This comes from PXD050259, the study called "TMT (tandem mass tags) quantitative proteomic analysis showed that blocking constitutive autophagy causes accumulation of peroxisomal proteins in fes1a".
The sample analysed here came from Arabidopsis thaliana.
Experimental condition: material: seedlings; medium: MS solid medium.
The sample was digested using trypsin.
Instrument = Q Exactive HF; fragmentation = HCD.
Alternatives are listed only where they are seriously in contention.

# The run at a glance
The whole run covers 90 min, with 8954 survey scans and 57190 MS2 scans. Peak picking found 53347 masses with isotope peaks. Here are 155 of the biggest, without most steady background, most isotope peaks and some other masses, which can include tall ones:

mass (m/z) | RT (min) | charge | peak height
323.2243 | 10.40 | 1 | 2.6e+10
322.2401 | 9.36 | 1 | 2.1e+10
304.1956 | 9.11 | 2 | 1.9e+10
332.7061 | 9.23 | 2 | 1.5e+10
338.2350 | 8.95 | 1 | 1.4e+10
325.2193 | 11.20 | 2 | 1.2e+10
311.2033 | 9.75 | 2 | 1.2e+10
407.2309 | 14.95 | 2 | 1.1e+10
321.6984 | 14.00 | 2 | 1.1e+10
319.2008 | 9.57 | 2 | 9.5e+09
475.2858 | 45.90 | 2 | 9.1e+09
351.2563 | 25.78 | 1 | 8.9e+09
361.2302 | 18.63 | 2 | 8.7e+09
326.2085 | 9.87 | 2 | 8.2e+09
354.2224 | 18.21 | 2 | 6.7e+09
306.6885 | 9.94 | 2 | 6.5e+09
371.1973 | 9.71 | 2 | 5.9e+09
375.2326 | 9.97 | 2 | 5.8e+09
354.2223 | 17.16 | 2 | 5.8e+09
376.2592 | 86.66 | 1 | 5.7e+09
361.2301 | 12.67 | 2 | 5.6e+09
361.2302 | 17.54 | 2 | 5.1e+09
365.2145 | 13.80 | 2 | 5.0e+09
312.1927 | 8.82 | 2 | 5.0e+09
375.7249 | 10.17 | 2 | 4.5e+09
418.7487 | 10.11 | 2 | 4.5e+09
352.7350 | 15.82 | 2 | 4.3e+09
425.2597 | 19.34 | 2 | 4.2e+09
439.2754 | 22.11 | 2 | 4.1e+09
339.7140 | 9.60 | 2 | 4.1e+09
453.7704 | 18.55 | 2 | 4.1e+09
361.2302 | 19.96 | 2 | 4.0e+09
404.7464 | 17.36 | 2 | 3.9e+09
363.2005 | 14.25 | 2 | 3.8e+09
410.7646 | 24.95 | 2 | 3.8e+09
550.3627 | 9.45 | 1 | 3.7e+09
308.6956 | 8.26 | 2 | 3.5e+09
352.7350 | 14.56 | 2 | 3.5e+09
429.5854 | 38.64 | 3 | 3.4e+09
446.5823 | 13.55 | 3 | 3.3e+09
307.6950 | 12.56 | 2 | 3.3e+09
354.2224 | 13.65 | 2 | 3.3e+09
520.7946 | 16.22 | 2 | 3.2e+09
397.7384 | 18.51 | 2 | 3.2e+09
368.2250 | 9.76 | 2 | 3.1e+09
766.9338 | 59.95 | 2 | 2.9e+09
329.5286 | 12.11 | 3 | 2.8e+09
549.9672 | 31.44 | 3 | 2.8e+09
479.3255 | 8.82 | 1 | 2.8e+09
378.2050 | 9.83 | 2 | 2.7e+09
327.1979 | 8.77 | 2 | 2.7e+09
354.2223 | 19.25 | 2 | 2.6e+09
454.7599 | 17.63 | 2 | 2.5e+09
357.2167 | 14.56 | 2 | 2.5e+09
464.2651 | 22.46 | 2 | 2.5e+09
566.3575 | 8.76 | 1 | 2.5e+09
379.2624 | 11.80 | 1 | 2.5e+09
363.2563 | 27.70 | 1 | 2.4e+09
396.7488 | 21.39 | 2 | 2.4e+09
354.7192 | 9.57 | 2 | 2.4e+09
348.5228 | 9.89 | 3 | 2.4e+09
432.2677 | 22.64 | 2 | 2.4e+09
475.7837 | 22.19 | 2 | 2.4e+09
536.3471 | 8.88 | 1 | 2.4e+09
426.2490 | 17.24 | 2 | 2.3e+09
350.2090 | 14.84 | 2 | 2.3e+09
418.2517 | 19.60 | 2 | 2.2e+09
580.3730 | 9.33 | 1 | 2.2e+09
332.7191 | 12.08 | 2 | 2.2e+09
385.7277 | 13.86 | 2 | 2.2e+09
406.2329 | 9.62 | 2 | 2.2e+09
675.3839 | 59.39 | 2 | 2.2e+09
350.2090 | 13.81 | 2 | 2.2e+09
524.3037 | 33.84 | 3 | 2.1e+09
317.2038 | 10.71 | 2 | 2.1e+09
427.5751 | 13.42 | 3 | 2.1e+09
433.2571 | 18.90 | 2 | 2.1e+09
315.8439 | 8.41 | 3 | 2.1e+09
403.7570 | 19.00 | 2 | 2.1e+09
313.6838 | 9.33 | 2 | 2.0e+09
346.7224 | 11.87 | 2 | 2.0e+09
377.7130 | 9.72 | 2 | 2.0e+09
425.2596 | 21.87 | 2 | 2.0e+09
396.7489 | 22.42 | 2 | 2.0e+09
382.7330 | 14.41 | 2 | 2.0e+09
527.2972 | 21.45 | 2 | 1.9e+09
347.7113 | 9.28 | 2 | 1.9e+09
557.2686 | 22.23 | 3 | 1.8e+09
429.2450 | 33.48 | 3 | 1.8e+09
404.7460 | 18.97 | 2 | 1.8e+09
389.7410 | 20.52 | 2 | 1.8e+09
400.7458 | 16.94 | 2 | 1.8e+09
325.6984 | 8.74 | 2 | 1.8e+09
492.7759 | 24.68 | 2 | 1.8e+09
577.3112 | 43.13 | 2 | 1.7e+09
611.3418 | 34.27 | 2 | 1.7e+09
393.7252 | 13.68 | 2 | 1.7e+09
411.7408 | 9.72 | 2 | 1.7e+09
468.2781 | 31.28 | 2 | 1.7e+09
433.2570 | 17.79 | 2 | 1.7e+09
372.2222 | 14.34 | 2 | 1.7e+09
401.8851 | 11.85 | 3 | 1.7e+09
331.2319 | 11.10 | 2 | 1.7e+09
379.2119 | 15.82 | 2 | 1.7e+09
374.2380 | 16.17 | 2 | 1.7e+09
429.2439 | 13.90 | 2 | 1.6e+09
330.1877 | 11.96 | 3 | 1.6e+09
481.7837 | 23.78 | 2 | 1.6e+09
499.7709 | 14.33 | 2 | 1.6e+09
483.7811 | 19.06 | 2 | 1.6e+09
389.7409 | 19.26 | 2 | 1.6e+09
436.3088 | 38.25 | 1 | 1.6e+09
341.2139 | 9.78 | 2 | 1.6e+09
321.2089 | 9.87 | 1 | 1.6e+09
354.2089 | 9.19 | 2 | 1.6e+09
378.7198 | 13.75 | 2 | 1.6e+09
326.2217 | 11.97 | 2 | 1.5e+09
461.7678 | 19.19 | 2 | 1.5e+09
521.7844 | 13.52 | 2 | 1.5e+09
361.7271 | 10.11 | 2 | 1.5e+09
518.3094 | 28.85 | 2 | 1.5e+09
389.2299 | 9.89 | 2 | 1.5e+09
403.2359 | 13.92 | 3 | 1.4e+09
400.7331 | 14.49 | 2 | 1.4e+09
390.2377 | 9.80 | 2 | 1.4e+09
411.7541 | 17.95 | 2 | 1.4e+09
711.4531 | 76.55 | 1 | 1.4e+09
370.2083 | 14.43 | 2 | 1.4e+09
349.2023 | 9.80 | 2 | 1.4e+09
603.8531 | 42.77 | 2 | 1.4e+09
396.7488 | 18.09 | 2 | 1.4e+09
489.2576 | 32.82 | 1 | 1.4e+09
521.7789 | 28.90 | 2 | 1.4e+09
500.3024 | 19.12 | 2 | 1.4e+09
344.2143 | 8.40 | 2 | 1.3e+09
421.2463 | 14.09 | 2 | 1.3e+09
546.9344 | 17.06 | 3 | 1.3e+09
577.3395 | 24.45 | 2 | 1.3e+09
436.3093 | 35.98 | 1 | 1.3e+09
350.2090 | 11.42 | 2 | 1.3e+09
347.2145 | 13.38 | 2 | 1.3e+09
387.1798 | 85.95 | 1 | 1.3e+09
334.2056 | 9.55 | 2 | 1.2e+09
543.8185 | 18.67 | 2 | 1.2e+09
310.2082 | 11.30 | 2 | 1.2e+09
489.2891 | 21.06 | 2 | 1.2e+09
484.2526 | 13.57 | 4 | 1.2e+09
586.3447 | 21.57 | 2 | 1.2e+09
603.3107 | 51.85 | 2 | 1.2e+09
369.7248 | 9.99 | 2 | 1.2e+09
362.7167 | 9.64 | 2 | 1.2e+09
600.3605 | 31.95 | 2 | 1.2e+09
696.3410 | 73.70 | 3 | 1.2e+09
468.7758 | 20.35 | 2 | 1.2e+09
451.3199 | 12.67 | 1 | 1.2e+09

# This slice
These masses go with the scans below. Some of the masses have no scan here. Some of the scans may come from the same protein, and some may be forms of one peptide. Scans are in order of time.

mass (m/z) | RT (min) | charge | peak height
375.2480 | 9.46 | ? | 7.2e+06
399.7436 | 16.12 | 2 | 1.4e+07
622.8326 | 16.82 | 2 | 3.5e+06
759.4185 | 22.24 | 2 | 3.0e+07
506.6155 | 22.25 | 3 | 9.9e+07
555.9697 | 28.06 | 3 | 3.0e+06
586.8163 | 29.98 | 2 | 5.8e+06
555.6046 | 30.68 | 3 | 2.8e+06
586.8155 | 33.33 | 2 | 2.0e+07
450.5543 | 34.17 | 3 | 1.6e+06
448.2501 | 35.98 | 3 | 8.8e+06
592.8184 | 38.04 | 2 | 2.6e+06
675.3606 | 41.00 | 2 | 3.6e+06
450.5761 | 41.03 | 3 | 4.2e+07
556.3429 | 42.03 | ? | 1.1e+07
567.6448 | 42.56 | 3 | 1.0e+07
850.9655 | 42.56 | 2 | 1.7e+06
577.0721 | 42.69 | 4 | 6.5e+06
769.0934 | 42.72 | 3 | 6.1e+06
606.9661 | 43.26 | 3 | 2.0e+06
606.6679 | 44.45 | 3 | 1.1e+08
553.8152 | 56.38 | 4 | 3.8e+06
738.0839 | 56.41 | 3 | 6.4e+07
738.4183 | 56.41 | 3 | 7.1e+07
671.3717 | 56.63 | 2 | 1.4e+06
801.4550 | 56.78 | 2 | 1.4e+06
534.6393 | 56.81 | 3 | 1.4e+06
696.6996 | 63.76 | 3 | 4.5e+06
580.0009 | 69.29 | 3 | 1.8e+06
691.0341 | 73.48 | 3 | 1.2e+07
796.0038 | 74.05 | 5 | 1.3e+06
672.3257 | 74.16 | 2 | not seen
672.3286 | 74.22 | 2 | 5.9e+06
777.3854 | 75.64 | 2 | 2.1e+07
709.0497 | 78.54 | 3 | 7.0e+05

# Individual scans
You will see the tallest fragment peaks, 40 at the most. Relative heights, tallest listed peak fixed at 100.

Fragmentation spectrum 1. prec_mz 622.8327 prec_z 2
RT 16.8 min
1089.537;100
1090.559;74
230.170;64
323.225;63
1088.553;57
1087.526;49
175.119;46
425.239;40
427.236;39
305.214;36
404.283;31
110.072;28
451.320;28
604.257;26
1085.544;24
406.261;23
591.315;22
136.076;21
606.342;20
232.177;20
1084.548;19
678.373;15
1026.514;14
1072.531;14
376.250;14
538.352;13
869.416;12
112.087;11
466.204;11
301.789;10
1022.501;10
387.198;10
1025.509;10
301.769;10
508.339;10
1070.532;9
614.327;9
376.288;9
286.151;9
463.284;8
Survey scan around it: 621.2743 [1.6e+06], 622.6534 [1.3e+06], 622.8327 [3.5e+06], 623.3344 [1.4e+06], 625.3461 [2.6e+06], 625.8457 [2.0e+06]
Matched peaks: 112.09 imm(R-NH3); 136.08 imm(Y); 175.12 y1; 286.15 y2-NH3; 305.21 tag ion; 376.25 b1; 387.20 y3-NH3; 463.28 b2; 614.33 p-NH3²⁺; 678.37 b4; 869.42 y7; 1070.53 b7
Assignment: (+304.21)-ASQSYTQR (low, 60%)

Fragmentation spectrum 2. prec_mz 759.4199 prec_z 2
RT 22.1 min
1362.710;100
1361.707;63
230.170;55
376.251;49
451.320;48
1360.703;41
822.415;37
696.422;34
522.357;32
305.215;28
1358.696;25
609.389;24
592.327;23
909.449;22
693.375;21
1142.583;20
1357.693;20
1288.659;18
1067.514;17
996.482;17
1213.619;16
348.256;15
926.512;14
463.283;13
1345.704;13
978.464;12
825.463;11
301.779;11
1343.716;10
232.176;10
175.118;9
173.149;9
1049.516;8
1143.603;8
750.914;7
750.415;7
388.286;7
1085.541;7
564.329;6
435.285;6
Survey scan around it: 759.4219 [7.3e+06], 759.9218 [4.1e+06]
Matched peaks: 305.22 tag ion; 348.26 a1; 376.25 b1; 435.29 a2; 451.32 y1; 463.28 b2; 522.36 y2; 564.33 a3; 592.33 b3; 609.39 y3; 693.38 b4; 696.42 y4; 750.42 p-H2O²⁺; 750.91 p-H2O²⁺ 13C; 822.42 b5; 825.46 y5; 909.45 b6; 926.51 y6; 978.46 b7-H2O; 996.48 b7; 1067.51 b8; 1142.58 y8
Assignment: (+304.21)-ASETESSAK(+304.21) (very high, 99%)

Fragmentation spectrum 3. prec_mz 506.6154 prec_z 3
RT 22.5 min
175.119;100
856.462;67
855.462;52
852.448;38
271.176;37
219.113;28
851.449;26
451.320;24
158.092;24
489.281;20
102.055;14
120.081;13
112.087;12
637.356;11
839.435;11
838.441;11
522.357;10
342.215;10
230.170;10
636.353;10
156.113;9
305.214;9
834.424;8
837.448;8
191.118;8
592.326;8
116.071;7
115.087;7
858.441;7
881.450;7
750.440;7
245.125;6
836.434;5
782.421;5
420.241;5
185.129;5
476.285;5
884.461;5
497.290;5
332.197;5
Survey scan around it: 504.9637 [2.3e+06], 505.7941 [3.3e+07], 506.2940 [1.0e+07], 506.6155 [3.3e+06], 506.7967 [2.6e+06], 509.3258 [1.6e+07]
Same neutral mass as scan 2, at another charge and at about the same time. Recurring here: that scan's b3, y1 and y2.
Matched peaks: 102.06 imm(E); 305.21 tag ion; 451.32 y1; 522.36 y2; 592.33 b3
Assignment: (+304.21)-ASETESSAK(+304.21) (high, 90%)

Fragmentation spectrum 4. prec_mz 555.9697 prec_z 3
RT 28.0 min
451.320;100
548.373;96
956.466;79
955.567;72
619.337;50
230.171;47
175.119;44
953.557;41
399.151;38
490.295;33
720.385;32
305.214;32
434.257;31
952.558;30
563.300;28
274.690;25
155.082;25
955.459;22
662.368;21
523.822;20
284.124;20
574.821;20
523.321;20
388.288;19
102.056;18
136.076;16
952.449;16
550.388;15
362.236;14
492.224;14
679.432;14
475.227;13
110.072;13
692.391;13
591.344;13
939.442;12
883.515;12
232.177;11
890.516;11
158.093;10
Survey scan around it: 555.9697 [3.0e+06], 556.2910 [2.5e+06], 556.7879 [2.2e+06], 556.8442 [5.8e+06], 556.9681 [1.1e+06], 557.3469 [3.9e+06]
Matched peaks: 102.06 imm(E); 274.69 y2²⁺; 284.12 int. PGE; 305.21 tag ion; 362.24 b1; 399.15 int. PGED; 451.32 y1; 490.30 b2; 548.37 y2; 591.34 a3; 619.34 b3; 692.39 a4; 720.39 b4
Assignment: (+304.21)-GQETPGEDPK(+304.21) (very high, 99%)

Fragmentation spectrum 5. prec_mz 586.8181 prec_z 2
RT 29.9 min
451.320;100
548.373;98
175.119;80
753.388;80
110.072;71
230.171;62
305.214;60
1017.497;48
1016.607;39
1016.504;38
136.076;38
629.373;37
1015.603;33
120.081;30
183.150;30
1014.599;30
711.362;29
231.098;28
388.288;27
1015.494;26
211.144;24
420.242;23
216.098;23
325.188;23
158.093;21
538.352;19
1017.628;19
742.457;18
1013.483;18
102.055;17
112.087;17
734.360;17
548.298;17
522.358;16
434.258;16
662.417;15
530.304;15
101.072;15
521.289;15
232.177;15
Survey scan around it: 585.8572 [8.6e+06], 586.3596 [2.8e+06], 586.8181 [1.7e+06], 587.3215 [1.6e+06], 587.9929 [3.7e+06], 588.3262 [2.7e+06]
Matched peaks: 112.09 imm(R-NH3); 136.08 imm(Y); 158.09 y1-NH3; 175.12 y1; 305.21 tag ion; 420.24 b1; 548.30 b3; 711.36 b4; 753.39 y7
Assignment: (+304.21)-N(+0.98)AGYISSR (very high, 98%)

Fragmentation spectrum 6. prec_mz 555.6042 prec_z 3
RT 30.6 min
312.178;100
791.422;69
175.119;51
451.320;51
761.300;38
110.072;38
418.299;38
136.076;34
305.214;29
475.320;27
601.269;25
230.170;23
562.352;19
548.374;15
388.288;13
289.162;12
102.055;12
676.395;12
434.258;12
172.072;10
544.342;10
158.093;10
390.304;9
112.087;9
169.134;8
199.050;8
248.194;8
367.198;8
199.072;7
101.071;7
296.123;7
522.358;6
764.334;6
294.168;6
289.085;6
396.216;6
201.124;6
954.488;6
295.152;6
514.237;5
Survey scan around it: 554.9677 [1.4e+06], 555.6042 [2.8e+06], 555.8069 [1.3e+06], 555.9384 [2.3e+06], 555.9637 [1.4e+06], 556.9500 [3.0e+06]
Matched peaks: 110.07 imm(H); 112.09 imm(R-NH3); 158.09 y1-NH3; 175.12 y1; 294.17 y2-H2O; 295.15 y2-NH3; 305.21 tag ion; 312.18 y2; 390.30 a1; 418.30 b1; 475.32 b2; 514.24 y4; 544.34 b3-H2O; 562.35 b3; 601.27 y5; 676.40 b4; 761.30 y6; 791.42 b5
Assignment: (+304.21)-LGSNDIC(+57.02)SSDHR (very high, 99%)

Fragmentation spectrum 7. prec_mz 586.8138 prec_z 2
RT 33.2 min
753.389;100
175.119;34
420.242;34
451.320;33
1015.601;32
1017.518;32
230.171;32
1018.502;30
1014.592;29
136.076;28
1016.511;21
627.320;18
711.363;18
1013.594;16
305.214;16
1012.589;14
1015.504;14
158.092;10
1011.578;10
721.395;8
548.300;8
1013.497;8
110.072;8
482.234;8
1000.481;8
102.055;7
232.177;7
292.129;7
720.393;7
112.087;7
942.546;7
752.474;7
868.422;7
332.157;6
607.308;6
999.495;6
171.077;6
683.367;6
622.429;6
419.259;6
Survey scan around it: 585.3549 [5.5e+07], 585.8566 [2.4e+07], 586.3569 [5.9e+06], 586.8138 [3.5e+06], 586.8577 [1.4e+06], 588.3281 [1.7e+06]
The same precursor as scan 5, but 3 min later. Recurring here: that scan's b1, b3, b4, y1 and y7.
Matched peaks: 112.09 imm(R-NH3); 136.08 imm(Y); 158.09 y1-NH3; 175.12 y1; 292.13 int. AGY; 305.21 tag ion; 332.16 y3-NH3; 420.24 b1; 548.30 b3; 683.37 a4; 711.36 b4; 753.39 y7
Assignment: (+304.21)-N(+0.98)AGYISSR (very high, 98%)

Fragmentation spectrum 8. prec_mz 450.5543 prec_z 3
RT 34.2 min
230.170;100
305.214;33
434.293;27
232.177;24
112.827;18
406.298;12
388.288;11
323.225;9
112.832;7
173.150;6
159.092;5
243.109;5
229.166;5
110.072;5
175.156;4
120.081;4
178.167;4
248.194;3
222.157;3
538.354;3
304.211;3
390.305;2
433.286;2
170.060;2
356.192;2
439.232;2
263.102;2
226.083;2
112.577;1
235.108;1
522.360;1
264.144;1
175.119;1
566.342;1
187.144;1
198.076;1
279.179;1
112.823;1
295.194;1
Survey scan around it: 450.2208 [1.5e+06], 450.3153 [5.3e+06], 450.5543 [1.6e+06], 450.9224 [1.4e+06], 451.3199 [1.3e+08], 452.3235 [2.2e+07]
Matched peaks: no ion series assigned
Assignment: not identified

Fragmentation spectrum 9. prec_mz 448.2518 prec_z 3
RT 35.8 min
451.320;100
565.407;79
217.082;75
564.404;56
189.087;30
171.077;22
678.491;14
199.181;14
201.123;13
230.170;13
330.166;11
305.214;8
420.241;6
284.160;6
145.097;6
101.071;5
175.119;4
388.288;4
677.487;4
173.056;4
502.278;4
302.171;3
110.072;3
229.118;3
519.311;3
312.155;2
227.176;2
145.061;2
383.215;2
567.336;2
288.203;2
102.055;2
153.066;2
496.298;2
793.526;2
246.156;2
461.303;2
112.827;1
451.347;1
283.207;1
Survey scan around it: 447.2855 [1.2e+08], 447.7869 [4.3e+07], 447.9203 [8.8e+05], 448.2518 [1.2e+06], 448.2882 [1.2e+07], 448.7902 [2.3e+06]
Matched peaks: 101.07 imm(Q); 102.06 imm(E); 110.07 imm(H); 175.12 y1; 246.16 y2; 305.21 tag ion; 383.22 y3; 420.24 b1; 496.30 y4; 519.31 b2; 567.34 y5
Assignment: (+304.21)-DVQEALHAR (high, 90%)

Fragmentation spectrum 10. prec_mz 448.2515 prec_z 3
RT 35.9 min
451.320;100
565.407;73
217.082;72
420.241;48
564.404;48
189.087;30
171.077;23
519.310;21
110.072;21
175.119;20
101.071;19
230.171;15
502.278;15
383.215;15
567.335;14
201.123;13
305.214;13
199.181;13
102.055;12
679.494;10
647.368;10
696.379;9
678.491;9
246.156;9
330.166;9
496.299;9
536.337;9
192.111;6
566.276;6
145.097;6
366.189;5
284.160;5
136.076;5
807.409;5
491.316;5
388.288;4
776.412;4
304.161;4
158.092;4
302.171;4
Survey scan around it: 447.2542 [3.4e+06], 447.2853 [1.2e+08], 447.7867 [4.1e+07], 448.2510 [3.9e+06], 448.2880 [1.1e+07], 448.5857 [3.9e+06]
The same precursor as scan 9 and at about the same time. Shared peaks include that scan's b1, b2, y1, y2, y3, y4 and y5.
Matched peaks: 101.07 imm(Q); 102.06 imm(E); 110.07 imm(H); 158.09 y1-NH3; 175.12 y1; 192.11 y3²⁺; 246.16 y2; 305.21 tag ion; 366.19 y3-NH3; 383.22 y3; 420.24 b1; 491.32 a2; 496.30 y4; 519.31 b2; 567.34 y5; 647.37 b3; 696.38 y6; 776.41 b4; 807.41 y7-NH3
Assignment: (+304.21)-DVQEALHAR (very high, 99%)

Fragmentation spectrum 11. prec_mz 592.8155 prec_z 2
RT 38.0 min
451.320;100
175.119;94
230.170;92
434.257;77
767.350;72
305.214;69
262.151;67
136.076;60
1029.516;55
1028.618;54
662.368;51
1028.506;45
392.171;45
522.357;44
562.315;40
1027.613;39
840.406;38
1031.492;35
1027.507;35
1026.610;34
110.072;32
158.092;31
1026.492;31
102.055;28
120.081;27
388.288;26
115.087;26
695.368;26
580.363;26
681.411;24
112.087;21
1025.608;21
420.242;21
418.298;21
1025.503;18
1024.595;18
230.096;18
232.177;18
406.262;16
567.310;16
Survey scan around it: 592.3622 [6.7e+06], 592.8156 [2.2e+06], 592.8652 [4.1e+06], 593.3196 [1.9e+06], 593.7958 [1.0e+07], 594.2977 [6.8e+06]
Matched peaks: 102.06 imm(E); 112.09 imm(R-NH3); 120.08 imm(F); 158.09 y1-NH3; 175.12 y1; 262.15 y2; 305.21 tag ion; 695.37 b3
Assignment: (+304.21)-FNEVESR (high, 90%)

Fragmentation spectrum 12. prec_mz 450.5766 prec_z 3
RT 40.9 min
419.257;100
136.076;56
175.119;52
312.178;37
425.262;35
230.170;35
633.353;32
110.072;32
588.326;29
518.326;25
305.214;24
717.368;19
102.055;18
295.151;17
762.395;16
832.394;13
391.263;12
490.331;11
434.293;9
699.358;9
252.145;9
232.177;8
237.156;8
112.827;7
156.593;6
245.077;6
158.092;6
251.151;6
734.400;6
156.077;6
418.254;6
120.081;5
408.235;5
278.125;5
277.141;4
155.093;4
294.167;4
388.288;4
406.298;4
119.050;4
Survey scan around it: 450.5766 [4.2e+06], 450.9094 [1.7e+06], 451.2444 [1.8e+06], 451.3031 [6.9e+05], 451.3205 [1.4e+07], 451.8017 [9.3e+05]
Matched peaks: 102.06 imm(E); 110.07 imm(H); 136.08 imm(Y); 156.59 y2²⁺; 158.09 y1-NH3; 175.12 y1; 245.08 int. DE; 251.15 int. IH; 294.17 y2-H2O; 295.15 y2-NH3; 305.21 tag ion; 312.18 y2; 391.26 a1; 408.24 y3-NH3; 419.26 b1; 425.26 y3; 490.33 a2; 518.33 b2; 588.33 y4; 633.35 b3; 699.36 y5-H2O; 717.37 y5; 734.40 a4; 762.40 b4; 832.39 y6
Assignment: (+304.21)-NVDEYIHR (very high, 99%)

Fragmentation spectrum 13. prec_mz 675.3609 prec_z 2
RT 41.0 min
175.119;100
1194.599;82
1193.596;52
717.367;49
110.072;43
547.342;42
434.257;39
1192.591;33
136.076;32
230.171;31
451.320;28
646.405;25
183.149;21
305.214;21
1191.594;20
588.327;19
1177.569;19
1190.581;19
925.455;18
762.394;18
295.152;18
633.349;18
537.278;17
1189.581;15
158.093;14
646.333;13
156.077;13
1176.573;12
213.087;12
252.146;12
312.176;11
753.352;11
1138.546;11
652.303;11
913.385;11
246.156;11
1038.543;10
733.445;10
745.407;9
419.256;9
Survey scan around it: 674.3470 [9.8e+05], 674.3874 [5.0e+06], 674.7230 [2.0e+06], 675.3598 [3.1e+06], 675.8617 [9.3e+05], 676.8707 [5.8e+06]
The same neutral mass as scan 12, in a different charge state and at about the same time. The peaks in common include that scan's b1, b3, b4, y1, y2, y4 and y5.
Matched peaks: 110.07 imm(H); 136.08 imm(Y); 158.09 y1-NH3; 175.12 y1; 295.15 y2-NH3; 305.21 tag ion; 312.18 y2; 419.26 b1; 588.33 y4; 633.35 b3; 717.37 y5; 762.39 b4; 925.46 b5; 1038.54 b6
Assignment: (+304.21)-NVDEYIHR (very high, 99%)

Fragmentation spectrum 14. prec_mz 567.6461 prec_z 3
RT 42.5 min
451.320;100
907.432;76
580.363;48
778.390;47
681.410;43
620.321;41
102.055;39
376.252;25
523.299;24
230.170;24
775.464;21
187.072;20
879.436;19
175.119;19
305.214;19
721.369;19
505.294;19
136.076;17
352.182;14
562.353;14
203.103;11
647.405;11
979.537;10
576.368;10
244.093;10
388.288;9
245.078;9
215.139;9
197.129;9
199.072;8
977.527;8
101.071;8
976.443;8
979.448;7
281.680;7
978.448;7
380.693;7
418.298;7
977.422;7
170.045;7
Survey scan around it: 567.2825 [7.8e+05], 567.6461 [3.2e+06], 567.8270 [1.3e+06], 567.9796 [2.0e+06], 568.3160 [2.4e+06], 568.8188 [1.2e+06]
Matched peaks: 102.06 imm(E); 187.07 int. GE; 197.13 int. LT-H2O; 215.14 int. LT; 245.08 int. ED; 281.68 y2-H2O²⁺; 305.21 tag ion; 376.25 b1; 451.32 y1; 505.29 b2; 562.35 y2-H2O; 580.36 y2; 620.32 b3; 681.41 y3; 721.37 b4; 778.39 b5; 879.44 a6; 907.43 b6
Assignment: (+304.21)-AEDTGELTEK(+304.21) (very high, 99%)

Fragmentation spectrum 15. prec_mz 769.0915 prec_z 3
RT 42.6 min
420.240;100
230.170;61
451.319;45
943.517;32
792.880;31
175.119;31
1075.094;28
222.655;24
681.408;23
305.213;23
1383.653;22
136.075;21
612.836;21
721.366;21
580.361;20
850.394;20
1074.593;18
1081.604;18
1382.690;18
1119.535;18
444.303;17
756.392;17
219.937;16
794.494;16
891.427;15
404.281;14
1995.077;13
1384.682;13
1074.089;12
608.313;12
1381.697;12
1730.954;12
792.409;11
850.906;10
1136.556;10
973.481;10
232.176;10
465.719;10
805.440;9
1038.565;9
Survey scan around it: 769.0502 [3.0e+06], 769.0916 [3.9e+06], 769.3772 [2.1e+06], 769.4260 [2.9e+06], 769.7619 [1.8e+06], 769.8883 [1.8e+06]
Against scan 14, this peptide measures about 604.34 Da heavier. Recurring here: that scan's y1, y2 and y3.
Matched peaks: 305.21 tag ion; 420.24 b1; 451.32 y1; 580.36 y2; 612.84 b6²⁺; 681.41 y3; 756.39 b9²⁺; 794.49 y4; 943.52 y12²⁺; 1081.60 y7
Assignment: (+304.21)-N(+0.98)GK(+304.21)AEDTGELTEK(+304.21) (very high, 99%)

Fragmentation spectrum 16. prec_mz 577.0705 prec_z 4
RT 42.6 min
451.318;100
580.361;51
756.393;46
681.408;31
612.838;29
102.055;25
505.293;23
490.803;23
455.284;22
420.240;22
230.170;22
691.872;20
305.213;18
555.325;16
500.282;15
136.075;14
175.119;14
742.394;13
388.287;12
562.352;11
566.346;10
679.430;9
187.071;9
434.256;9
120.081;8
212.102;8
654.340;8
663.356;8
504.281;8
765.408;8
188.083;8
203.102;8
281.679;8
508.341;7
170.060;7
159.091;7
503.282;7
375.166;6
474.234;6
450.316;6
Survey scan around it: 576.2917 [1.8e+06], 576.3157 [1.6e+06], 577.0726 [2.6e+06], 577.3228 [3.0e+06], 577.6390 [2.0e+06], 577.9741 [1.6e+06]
Same neutral mass as scan 15, at another charge and at about the same time. Shared peaks include scan 15's b1, b6²⁺, b9²⁺, y1, y2 and y3.
Matched peaks: 102.06 imm(E); 187.07 int. GE; 281.68 y2-H2O²⁺; 305.21 tag ion; 420.24 b1; 451.32 y1; 455.28 b3²⁺; 490.80 b4²⁺; 555.33 b5²⁺; 562.35 y2-H2O; 580.36 y2; 612.84 b6²⁺; 654.34 y9-H2O²⁺; 663.36 b7²⁺; 681.41 y3; 691.87 b8²⁺; 756.39 b9²⁺
Assignment: (+304.21)-N(+0.98)GK(+304.21)AEDTGELTEK(+304.21) (very high, 99%)

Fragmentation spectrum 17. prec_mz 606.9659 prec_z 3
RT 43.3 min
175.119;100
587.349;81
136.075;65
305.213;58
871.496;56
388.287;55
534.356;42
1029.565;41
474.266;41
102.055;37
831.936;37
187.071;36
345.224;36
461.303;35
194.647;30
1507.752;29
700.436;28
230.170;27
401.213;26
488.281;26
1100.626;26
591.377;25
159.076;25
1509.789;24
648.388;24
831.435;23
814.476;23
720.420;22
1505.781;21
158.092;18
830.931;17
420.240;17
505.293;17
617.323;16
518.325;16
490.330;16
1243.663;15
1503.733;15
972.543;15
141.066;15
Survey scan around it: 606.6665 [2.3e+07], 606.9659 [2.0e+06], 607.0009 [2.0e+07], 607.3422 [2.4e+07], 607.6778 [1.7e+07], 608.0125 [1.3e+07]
Matched peaks: 102.06 imm(E); 136.08 imm(Y); 158.09 y1-NH3; 175.12 y1; 305.21 tag ion; 401.21 y3; 648.39 b3
Assignment: (+304.21)-TIEYQYSNDPER (high, 90%)

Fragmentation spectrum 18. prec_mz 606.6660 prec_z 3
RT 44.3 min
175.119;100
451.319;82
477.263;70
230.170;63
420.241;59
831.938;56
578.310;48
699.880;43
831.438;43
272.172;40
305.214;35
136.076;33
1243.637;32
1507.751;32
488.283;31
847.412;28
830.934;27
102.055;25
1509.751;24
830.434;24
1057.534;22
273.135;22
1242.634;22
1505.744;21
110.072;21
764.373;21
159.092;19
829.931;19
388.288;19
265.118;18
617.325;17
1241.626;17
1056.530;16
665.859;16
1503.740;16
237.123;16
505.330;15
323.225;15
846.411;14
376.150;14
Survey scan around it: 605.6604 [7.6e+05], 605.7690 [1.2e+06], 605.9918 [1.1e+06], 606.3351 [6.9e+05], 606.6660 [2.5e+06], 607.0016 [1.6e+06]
Matched peaks: 102.06 imm(E); 136.08 imm(Y); 175.12 y1; 305.21 tag ion; 420.24 b1; 477.26 b2; 488.28 y4; 617.33 y5; 665.86 b6²⁺; 699.88 y9²⁺
Assignment: (+304.21)-N(+0.98)GK(+304.21)YEEALER (very high, 99%)

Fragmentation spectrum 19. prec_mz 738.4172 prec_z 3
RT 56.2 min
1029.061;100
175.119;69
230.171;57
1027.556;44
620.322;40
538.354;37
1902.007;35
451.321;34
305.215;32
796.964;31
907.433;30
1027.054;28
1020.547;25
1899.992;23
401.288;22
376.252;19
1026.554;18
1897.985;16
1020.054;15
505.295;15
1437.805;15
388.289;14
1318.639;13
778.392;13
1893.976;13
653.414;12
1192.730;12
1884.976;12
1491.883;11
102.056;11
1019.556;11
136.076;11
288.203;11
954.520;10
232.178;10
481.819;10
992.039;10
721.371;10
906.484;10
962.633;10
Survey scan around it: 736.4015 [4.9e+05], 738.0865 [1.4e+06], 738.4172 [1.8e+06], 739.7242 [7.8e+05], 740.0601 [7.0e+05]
Matched peaks: 102.06 imm(E); 175.12 y1; 288.20 y2; 305.22 tag ion; 376.25 b1; 401.29 y3; 481.82 y5²⁺; 505.30 b2; 620.32 b3; 653.41 y8²⁺; 721.37 b4; 778.39 b5; 796.96 y11²⁺; 906.48 b11²⁺; 907.43 b6; 962.63 y5; 1192.73 y7; 1491.88 y10
Assignment: (+304.21)-AEDTGELTEK(+304.21)EIIR via the M+1 peak (very high, 99%)

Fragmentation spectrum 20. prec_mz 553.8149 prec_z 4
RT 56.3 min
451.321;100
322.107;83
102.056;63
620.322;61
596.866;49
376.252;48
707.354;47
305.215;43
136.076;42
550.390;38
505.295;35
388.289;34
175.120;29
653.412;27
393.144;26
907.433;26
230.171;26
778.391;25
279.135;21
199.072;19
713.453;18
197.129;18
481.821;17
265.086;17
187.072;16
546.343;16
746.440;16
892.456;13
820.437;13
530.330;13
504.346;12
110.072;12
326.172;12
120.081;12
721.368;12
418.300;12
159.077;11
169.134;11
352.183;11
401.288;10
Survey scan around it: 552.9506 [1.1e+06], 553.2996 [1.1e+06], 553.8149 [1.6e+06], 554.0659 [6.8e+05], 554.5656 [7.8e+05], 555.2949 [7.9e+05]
Against scan 14, the neutral mass is about 511.31 Da heavier. Recurring here: scan 14's b1, b2, b3, b4, b5 and b6.
Matched peaks: 102.06 imm(E); 175.12 y1; 305.22 tag ion; 376.25 b1; 401.29 y3; 481.82 y5²⁺; 505.30 b2; 530.33 y4; 546.34 y6²⁺; 596.87 y7²⁺; 620.32 b3; 653.41 y8²⁺; 721.37 b4; 746.44 y10²⁺; 778.39 b5; 907.43 b6
Assignment: (+304.21)-AEDTGELTEK(+304.21)EIIR (very high, 99%)

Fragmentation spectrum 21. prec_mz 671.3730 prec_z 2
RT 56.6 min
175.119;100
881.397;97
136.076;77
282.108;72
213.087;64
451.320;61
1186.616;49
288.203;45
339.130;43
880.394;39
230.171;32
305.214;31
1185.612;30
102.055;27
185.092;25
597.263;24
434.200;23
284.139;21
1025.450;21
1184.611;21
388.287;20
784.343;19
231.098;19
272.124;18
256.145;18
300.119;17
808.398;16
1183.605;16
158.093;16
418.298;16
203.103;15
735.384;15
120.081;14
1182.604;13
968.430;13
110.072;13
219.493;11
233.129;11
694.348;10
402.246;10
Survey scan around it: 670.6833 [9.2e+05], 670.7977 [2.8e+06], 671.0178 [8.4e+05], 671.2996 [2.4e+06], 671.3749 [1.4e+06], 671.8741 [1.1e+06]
Matched peaks: 102.06 imm(E); 136.08 imm(Y); 158.09 y1-NH3; 175.12 y1; 288.20 y2; 305.21 tag ion; 402.25 y3; 418.30 b1; 694.35 y5
Assignment: (+304.21)-LTEYENLR (very high, 99%)

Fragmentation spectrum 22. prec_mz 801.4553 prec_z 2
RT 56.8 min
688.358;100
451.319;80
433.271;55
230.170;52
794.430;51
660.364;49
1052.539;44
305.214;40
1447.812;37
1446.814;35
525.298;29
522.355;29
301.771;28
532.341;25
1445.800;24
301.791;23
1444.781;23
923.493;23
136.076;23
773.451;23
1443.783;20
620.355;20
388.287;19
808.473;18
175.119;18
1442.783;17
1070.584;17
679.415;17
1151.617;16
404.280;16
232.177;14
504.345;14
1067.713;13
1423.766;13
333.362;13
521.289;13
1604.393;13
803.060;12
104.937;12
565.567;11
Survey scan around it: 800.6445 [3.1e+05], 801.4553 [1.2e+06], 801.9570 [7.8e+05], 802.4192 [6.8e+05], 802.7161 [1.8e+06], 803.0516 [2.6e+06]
Matched peaks: 305.21 tag ion; 433.27 b1; 451.32 y1; 504.35 a2; 532.34 b2; 679.42 b3; 794.43 b4; 808.47 y4; 923.49 b5; 1052.54 b6; 1070.58 y6; 1151.62 y7-H2O
Assignment: (+304.21)-QVFDEEVK(+304.21) (very high, 99%)

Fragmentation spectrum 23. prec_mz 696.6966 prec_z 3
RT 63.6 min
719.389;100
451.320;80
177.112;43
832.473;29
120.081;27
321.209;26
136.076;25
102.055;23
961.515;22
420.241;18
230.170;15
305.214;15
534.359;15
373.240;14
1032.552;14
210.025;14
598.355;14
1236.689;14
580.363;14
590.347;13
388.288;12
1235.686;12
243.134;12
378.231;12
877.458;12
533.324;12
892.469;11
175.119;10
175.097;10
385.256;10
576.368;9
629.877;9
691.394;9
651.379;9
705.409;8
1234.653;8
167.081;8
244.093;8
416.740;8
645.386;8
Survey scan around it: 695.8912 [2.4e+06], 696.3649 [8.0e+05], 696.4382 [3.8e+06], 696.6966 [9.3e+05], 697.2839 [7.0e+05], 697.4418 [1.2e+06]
Matched peaks: 102.06 imm(E); 243.13 int. EI; 244.09 int. DQ; 305.21 tag ion; 420.24 b1; 451.32 y1; 533.32 b2; 534.36 y2-CH4SO; 590.35 b3; 598.36 y2; 691.39 a4; 719.39 b4; 832.47 b5; 892.47 y5-CH4SO; 961.52 b6; 1032.55 b7
Assignment: (+304.21)-DLGEIEAVDDQM(+15.99)K(+304.21) via the M+1 peak (high, 85%); alternatively (+304.21)-DLGEIEAVDDQ(+0.98)M(+15.99)K(+304.21) (very low, 15%)
The 1 Da shift has two readings: isotope or deamidation.

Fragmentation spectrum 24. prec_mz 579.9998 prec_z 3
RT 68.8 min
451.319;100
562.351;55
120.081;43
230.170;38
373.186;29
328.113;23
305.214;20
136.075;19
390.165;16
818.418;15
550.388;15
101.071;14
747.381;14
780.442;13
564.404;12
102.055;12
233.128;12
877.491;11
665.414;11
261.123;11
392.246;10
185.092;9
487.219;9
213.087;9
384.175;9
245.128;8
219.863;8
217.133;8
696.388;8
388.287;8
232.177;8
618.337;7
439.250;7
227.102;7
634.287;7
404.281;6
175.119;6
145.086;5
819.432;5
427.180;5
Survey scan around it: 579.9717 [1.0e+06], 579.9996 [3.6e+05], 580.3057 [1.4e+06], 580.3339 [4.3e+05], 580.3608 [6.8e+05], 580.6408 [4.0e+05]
Matched peaks: 102.06 imm(E); 305.21 tag ion; 392.25 b1; 427.18 int. PEEA; 451.32 y1; 564.40 y2; 618.34 b3; 747.38 b4; 818.42 b5
Assignment: (+304.21)-SPEEAVADAIK(+304.21) (very high, 99%)

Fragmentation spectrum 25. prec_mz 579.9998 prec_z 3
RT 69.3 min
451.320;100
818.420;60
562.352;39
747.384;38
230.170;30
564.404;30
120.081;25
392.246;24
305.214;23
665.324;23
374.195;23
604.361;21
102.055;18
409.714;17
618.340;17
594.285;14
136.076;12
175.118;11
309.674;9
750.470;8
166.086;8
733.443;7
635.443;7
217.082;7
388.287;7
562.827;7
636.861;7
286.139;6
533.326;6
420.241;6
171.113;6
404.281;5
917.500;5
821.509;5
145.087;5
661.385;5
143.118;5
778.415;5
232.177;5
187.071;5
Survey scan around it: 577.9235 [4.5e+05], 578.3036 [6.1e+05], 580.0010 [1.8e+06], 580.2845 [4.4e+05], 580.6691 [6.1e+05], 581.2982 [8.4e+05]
Same precursor as scan 24. The peaks in common include that scan's b1, b3, b4, b5, y1 and y2.
Matched peaks: 102.06 imm(E); 143.12 int. AV-CO; 171.11 int. AV; 187.07 int. AD; 286.14 int. VAD; 305.21 tag ion; 392.25 b1; 451.32 y1; 564.40 y2; 618.34 b3; 635.44 y3; 733.44 y4-NH3; 747.38 b4; 750.47 y4; 818.42 b5; 821.51 y5
Assignment: (+304.21)-SPEEAVADAIK(+304.21) (very high, 99%)

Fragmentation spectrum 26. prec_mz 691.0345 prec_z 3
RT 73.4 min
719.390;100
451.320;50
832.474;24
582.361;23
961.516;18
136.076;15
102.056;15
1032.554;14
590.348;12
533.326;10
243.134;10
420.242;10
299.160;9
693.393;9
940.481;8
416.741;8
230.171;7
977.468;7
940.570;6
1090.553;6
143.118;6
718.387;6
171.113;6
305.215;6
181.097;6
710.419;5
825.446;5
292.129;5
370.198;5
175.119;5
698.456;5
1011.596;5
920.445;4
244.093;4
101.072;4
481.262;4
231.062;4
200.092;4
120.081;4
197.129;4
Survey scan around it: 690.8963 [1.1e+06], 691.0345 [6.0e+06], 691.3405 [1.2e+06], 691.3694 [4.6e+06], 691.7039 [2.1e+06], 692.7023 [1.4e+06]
Matched peaks: 101.07 imm(Q); 102.06 imm(E); 143.12 int. LG-CO; 171.11 int. LG; 231.06 int. DD; 243.13 int. EI; 244.09 int. DQ; 305.22 tag ion; 420.24 b1; 451.32 y1; 533.33 b2; 582.36 y2; 590.35 b3; 693.39 y3-NH3; 710.42 y3; 719.39 b4; 825.45 y4; 832.47 b5; 940.48 y5; 961.52 b6; 1032.55 b7
Assignment: (+304.21)-DLGEIEAVDDQMK(+304.21) (very high, 99%)

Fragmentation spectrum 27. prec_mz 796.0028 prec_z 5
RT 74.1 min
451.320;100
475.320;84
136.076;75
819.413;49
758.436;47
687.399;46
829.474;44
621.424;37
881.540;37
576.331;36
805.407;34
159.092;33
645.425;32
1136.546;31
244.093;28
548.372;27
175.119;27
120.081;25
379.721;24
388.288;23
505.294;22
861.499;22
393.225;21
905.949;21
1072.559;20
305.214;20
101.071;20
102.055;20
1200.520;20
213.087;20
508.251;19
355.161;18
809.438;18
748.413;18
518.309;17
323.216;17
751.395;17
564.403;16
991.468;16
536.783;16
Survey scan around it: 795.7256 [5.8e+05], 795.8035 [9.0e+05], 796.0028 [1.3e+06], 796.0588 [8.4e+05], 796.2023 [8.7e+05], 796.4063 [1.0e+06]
Matched peaks: 101.07 imm(Q); 102.06 imm(E); 136.08 imm(Y); 305.21 tag ion; 355.16 int. EQP; 451.32 y1; 505.29 b2; 564.40 y2; 576.33 b3; 621.42 y3; 805.41 b6; 881.54 y5; 905.95 b12²⁺; 991.47 b8
Assignment: (+304.21)-AEAGGDGEEEEK(+304.21)YETYEIEVEQPYGLK(+304.21) via the M+1 peak (high, 85%)

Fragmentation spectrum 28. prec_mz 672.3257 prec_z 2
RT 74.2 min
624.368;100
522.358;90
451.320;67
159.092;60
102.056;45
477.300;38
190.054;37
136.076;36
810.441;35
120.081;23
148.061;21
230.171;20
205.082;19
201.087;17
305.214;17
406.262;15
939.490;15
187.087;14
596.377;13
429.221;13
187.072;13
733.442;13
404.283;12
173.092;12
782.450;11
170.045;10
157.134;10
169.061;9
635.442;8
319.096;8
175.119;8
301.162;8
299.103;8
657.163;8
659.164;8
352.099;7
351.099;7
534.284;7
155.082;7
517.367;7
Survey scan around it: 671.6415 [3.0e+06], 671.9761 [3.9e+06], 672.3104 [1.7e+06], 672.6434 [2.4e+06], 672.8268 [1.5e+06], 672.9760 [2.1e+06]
Matched peaks: 102.06 imm(E); 120.08 imm(F); 148.06 y1; 159.09 imm(W); 173.09 int. EA-CO; 187.07 y2-H2O; 201.09 int. EA; 205.08 y2; 305.21 tag ion; 406.26 b1; 477.30 b2; 596.38 a3; 624.37 b3; 782.45 a4; 810.44 b4; 939.49 b5
Assignment: (+304.21)-TAFWEAEGE (very high, 99%)

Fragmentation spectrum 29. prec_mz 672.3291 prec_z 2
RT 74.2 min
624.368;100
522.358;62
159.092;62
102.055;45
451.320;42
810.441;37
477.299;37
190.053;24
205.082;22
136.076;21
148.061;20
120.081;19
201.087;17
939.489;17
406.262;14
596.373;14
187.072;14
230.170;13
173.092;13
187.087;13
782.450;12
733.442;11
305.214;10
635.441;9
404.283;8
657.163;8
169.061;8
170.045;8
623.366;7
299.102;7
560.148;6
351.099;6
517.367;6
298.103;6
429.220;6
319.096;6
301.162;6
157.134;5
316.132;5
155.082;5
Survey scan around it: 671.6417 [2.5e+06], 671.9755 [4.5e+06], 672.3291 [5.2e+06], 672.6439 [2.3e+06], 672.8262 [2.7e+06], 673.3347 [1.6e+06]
Same precursor as scan 28 and at about the same time. The peaks in common include that scan's b1, b2, b3, b4, b5, y1 and y2.
Matched peaks: 102.06 imm(E); 120.08 imm(F); 148.06 y1; 159.09 imm(W); 173.09 int. EA-CO; 187.07 y2-H2O; 201.09 int. EA; 205.08 y2; 305.21 tag ion; 316.13 int. WE; 406.26 b1; 477.30 b2; 596.37 a3; 624.37 b3; 782.45 a4; 810.44 b4; 939.49 b5
Assignment: (+304.21)-TAFWEAEGE (very high, 99%)

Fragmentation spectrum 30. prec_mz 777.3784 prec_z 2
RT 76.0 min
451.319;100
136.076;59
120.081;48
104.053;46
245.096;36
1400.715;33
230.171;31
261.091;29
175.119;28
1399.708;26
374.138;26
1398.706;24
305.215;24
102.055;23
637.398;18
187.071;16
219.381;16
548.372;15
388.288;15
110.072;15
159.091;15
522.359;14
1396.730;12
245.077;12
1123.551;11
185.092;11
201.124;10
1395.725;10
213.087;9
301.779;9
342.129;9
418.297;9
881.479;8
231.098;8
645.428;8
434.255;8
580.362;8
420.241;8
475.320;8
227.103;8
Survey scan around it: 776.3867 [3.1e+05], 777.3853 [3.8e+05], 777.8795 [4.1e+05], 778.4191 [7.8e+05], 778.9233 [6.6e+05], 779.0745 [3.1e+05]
Matched peaks: 102.06 imm(E); 104.05 imm(M); 159.09 imm(W); 245.10 b2; 305.22 tag ion; 374.14 b3; 451.32 y1; 637.40 y2
Assignment: (+42.01)-AMEIGEDEWK(+304.21) (very high, 99%)

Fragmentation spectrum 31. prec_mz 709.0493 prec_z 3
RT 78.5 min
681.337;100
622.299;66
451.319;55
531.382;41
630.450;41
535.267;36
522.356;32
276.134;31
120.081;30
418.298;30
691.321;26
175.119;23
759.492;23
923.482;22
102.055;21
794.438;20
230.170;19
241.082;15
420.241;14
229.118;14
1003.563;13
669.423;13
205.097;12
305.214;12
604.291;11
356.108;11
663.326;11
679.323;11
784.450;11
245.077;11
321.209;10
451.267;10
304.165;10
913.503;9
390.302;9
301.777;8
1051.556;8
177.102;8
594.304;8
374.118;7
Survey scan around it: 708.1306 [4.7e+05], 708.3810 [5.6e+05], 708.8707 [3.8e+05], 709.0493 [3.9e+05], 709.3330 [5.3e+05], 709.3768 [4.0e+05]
Matched peaks: 102.06 imm(E); 175.12 y1; 305.21 tag ion; 356.11 int. EED-H2O; 374.12 int. EED; 390.30 a1; 418.30 b1; 451.27 y3; 531.38 b2; 630.45 b3; 759.49 b4; 794.44 y6; 923.48 y7; 1003.56 b6
Assignment: (+304.21)-ILVEEDAQELTELYR (very high, 99%)

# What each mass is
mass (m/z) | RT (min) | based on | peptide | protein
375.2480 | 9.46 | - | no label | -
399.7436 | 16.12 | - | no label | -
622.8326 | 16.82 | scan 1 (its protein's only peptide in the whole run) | (+304.21)-ASQSYTQR (uncertain) | CKB2, if the peptide is right (rests on one peptide)
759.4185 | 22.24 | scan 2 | (+304.21)-ASETESSAK(+304.21) | MET1
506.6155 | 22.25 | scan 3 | (+304.21)-ASETESSAK(+304.21) | MET1
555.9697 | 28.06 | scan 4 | (+304.21)-GQETPGEDPK(+304.21) | BXL6
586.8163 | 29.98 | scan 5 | (+304.21)-N(+0.98)AGYISSR | MET1
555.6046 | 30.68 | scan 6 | (+304.21)-LGSNDIC(+57.02)SSDHR | BXL6
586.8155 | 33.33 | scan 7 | (+304.21)-N(+0.98)AGYISSR | MET1
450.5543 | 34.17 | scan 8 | no label | -
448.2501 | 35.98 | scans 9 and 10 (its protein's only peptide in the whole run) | (+304.21)-DVQEALHAR | SCPL45 (rests on one peptide)
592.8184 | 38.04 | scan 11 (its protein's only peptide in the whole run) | (+304.21)-FNEVESR | CPL3 (rests on one peptide)
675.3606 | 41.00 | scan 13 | (+304.21)-NVDEYIHR | PAB
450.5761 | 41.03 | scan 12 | (+304.21)-NVDEYIHR | PAB
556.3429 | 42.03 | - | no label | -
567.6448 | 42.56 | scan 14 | (+304.21)-AEDTGELTEK(+304.21) | MET1
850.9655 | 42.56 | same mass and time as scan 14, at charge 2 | (+304.21)-AEDTGELTEK(+304.21) | MET1
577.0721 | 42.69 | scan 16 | (+304.21)-N(+0.98)GK(+304.21)AEDTGELTEK(+304.21) | MET1
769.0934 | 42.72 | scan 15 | (+304.21)-N(+0.98)GK(+304.21)AEDTGELTEK(+304.21) | MET1
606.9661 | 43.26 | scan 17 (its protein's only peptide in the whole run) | (+304.21)-TIEYQYSNDPER | MLO2 (rests on one peptide)
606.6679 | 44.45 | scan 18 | (+304.21)-N(+0.98)GK(+304.21)YEEALER | MET1
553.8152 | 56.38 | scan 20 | (+304.21)-AEDTGELTEK(+304.21)EIIR | MET1
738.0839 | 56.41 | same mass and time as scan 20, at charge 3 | (+304.21)-AEDTGELTEK(+304.21)EIIR | MET1
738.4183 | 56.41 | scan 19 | (+304.21)-AEDTGELTEK(+304.21)EIIR via the M+1 peak | MET1
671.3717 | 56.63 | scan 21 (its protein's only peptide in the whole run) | (+304.21)-LTEYENLR | Rab-GAP TBC domain-containing protein (A0A178UT72) (rests on one peptide)
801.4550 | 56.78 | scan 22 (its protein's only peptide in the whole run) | (+304.21)-QVFDEEVK(+304.21) | NIFU1 (rests on one peptide)
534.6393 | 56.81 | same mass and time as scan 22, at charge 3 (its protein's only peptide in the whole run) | (+304.21)-QVFDEEVK(+304.21) | NIFU1 (rests on one peptide)
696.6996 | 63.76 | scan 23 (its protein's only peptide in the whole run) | (+304.21)-DLGEIEAVDDQM(+15.99)K(+304.21) via the M+1 peak | DABB1 (rests on one peptide)
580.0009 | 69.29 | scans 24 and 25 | (+304.21)-SPEEAVADAIK(+304.21) | BXL6
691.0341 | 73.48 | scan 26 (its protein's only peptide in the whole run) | (+304.21)-DLGEIEAVDDQMK(+304.21) | DABB1 (rests on one peptide)
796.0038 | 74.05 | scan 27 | (+304.21)-AEAGGDGEEEEK(+304.21)YETYEIEVEQPYGLK(+304.21) via the M+1 peak | MET1
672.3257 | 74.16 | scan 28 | (+304.21)-TAFWEAEGE | ATX1
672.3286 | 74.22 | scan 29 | (+304.21)-TAFWEAEGE | ATX1
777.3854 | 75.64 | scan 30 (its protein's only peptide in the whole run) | (+42.01)-AMEIGEDEWK(+304.21) | TTL (rests on one peptide)
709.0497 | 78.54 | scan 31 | (+304.21)-ILVEEDAQELTELYR | PAB

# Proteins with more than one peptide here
- Scans 2, 3, 5, 7, 14, 15, 16, 18, 19, 20 and 27: 7 peptides of Protein MET1, chloroplastic (MET1, Q94BS2). These scans cover residues 65-100, 171-187, 191-198 and 230-239 of its 335 residues.
- Scans 4, 6, 24 and 25: 3 peptides of Probable beta-D-xylosidase 6 (BXL6, Q9LXA8). These scans cover residues 168-177, 325-335 and 393-404 of its 792 residues.
- Scans 12, 13 and 31: 2 peptides of Protein IN CHLOROPLAST ATPASE BIOGENESIS, chloroplastic (PAB, Q94JY0). These scans cover residues 115-137 of its 330 residues.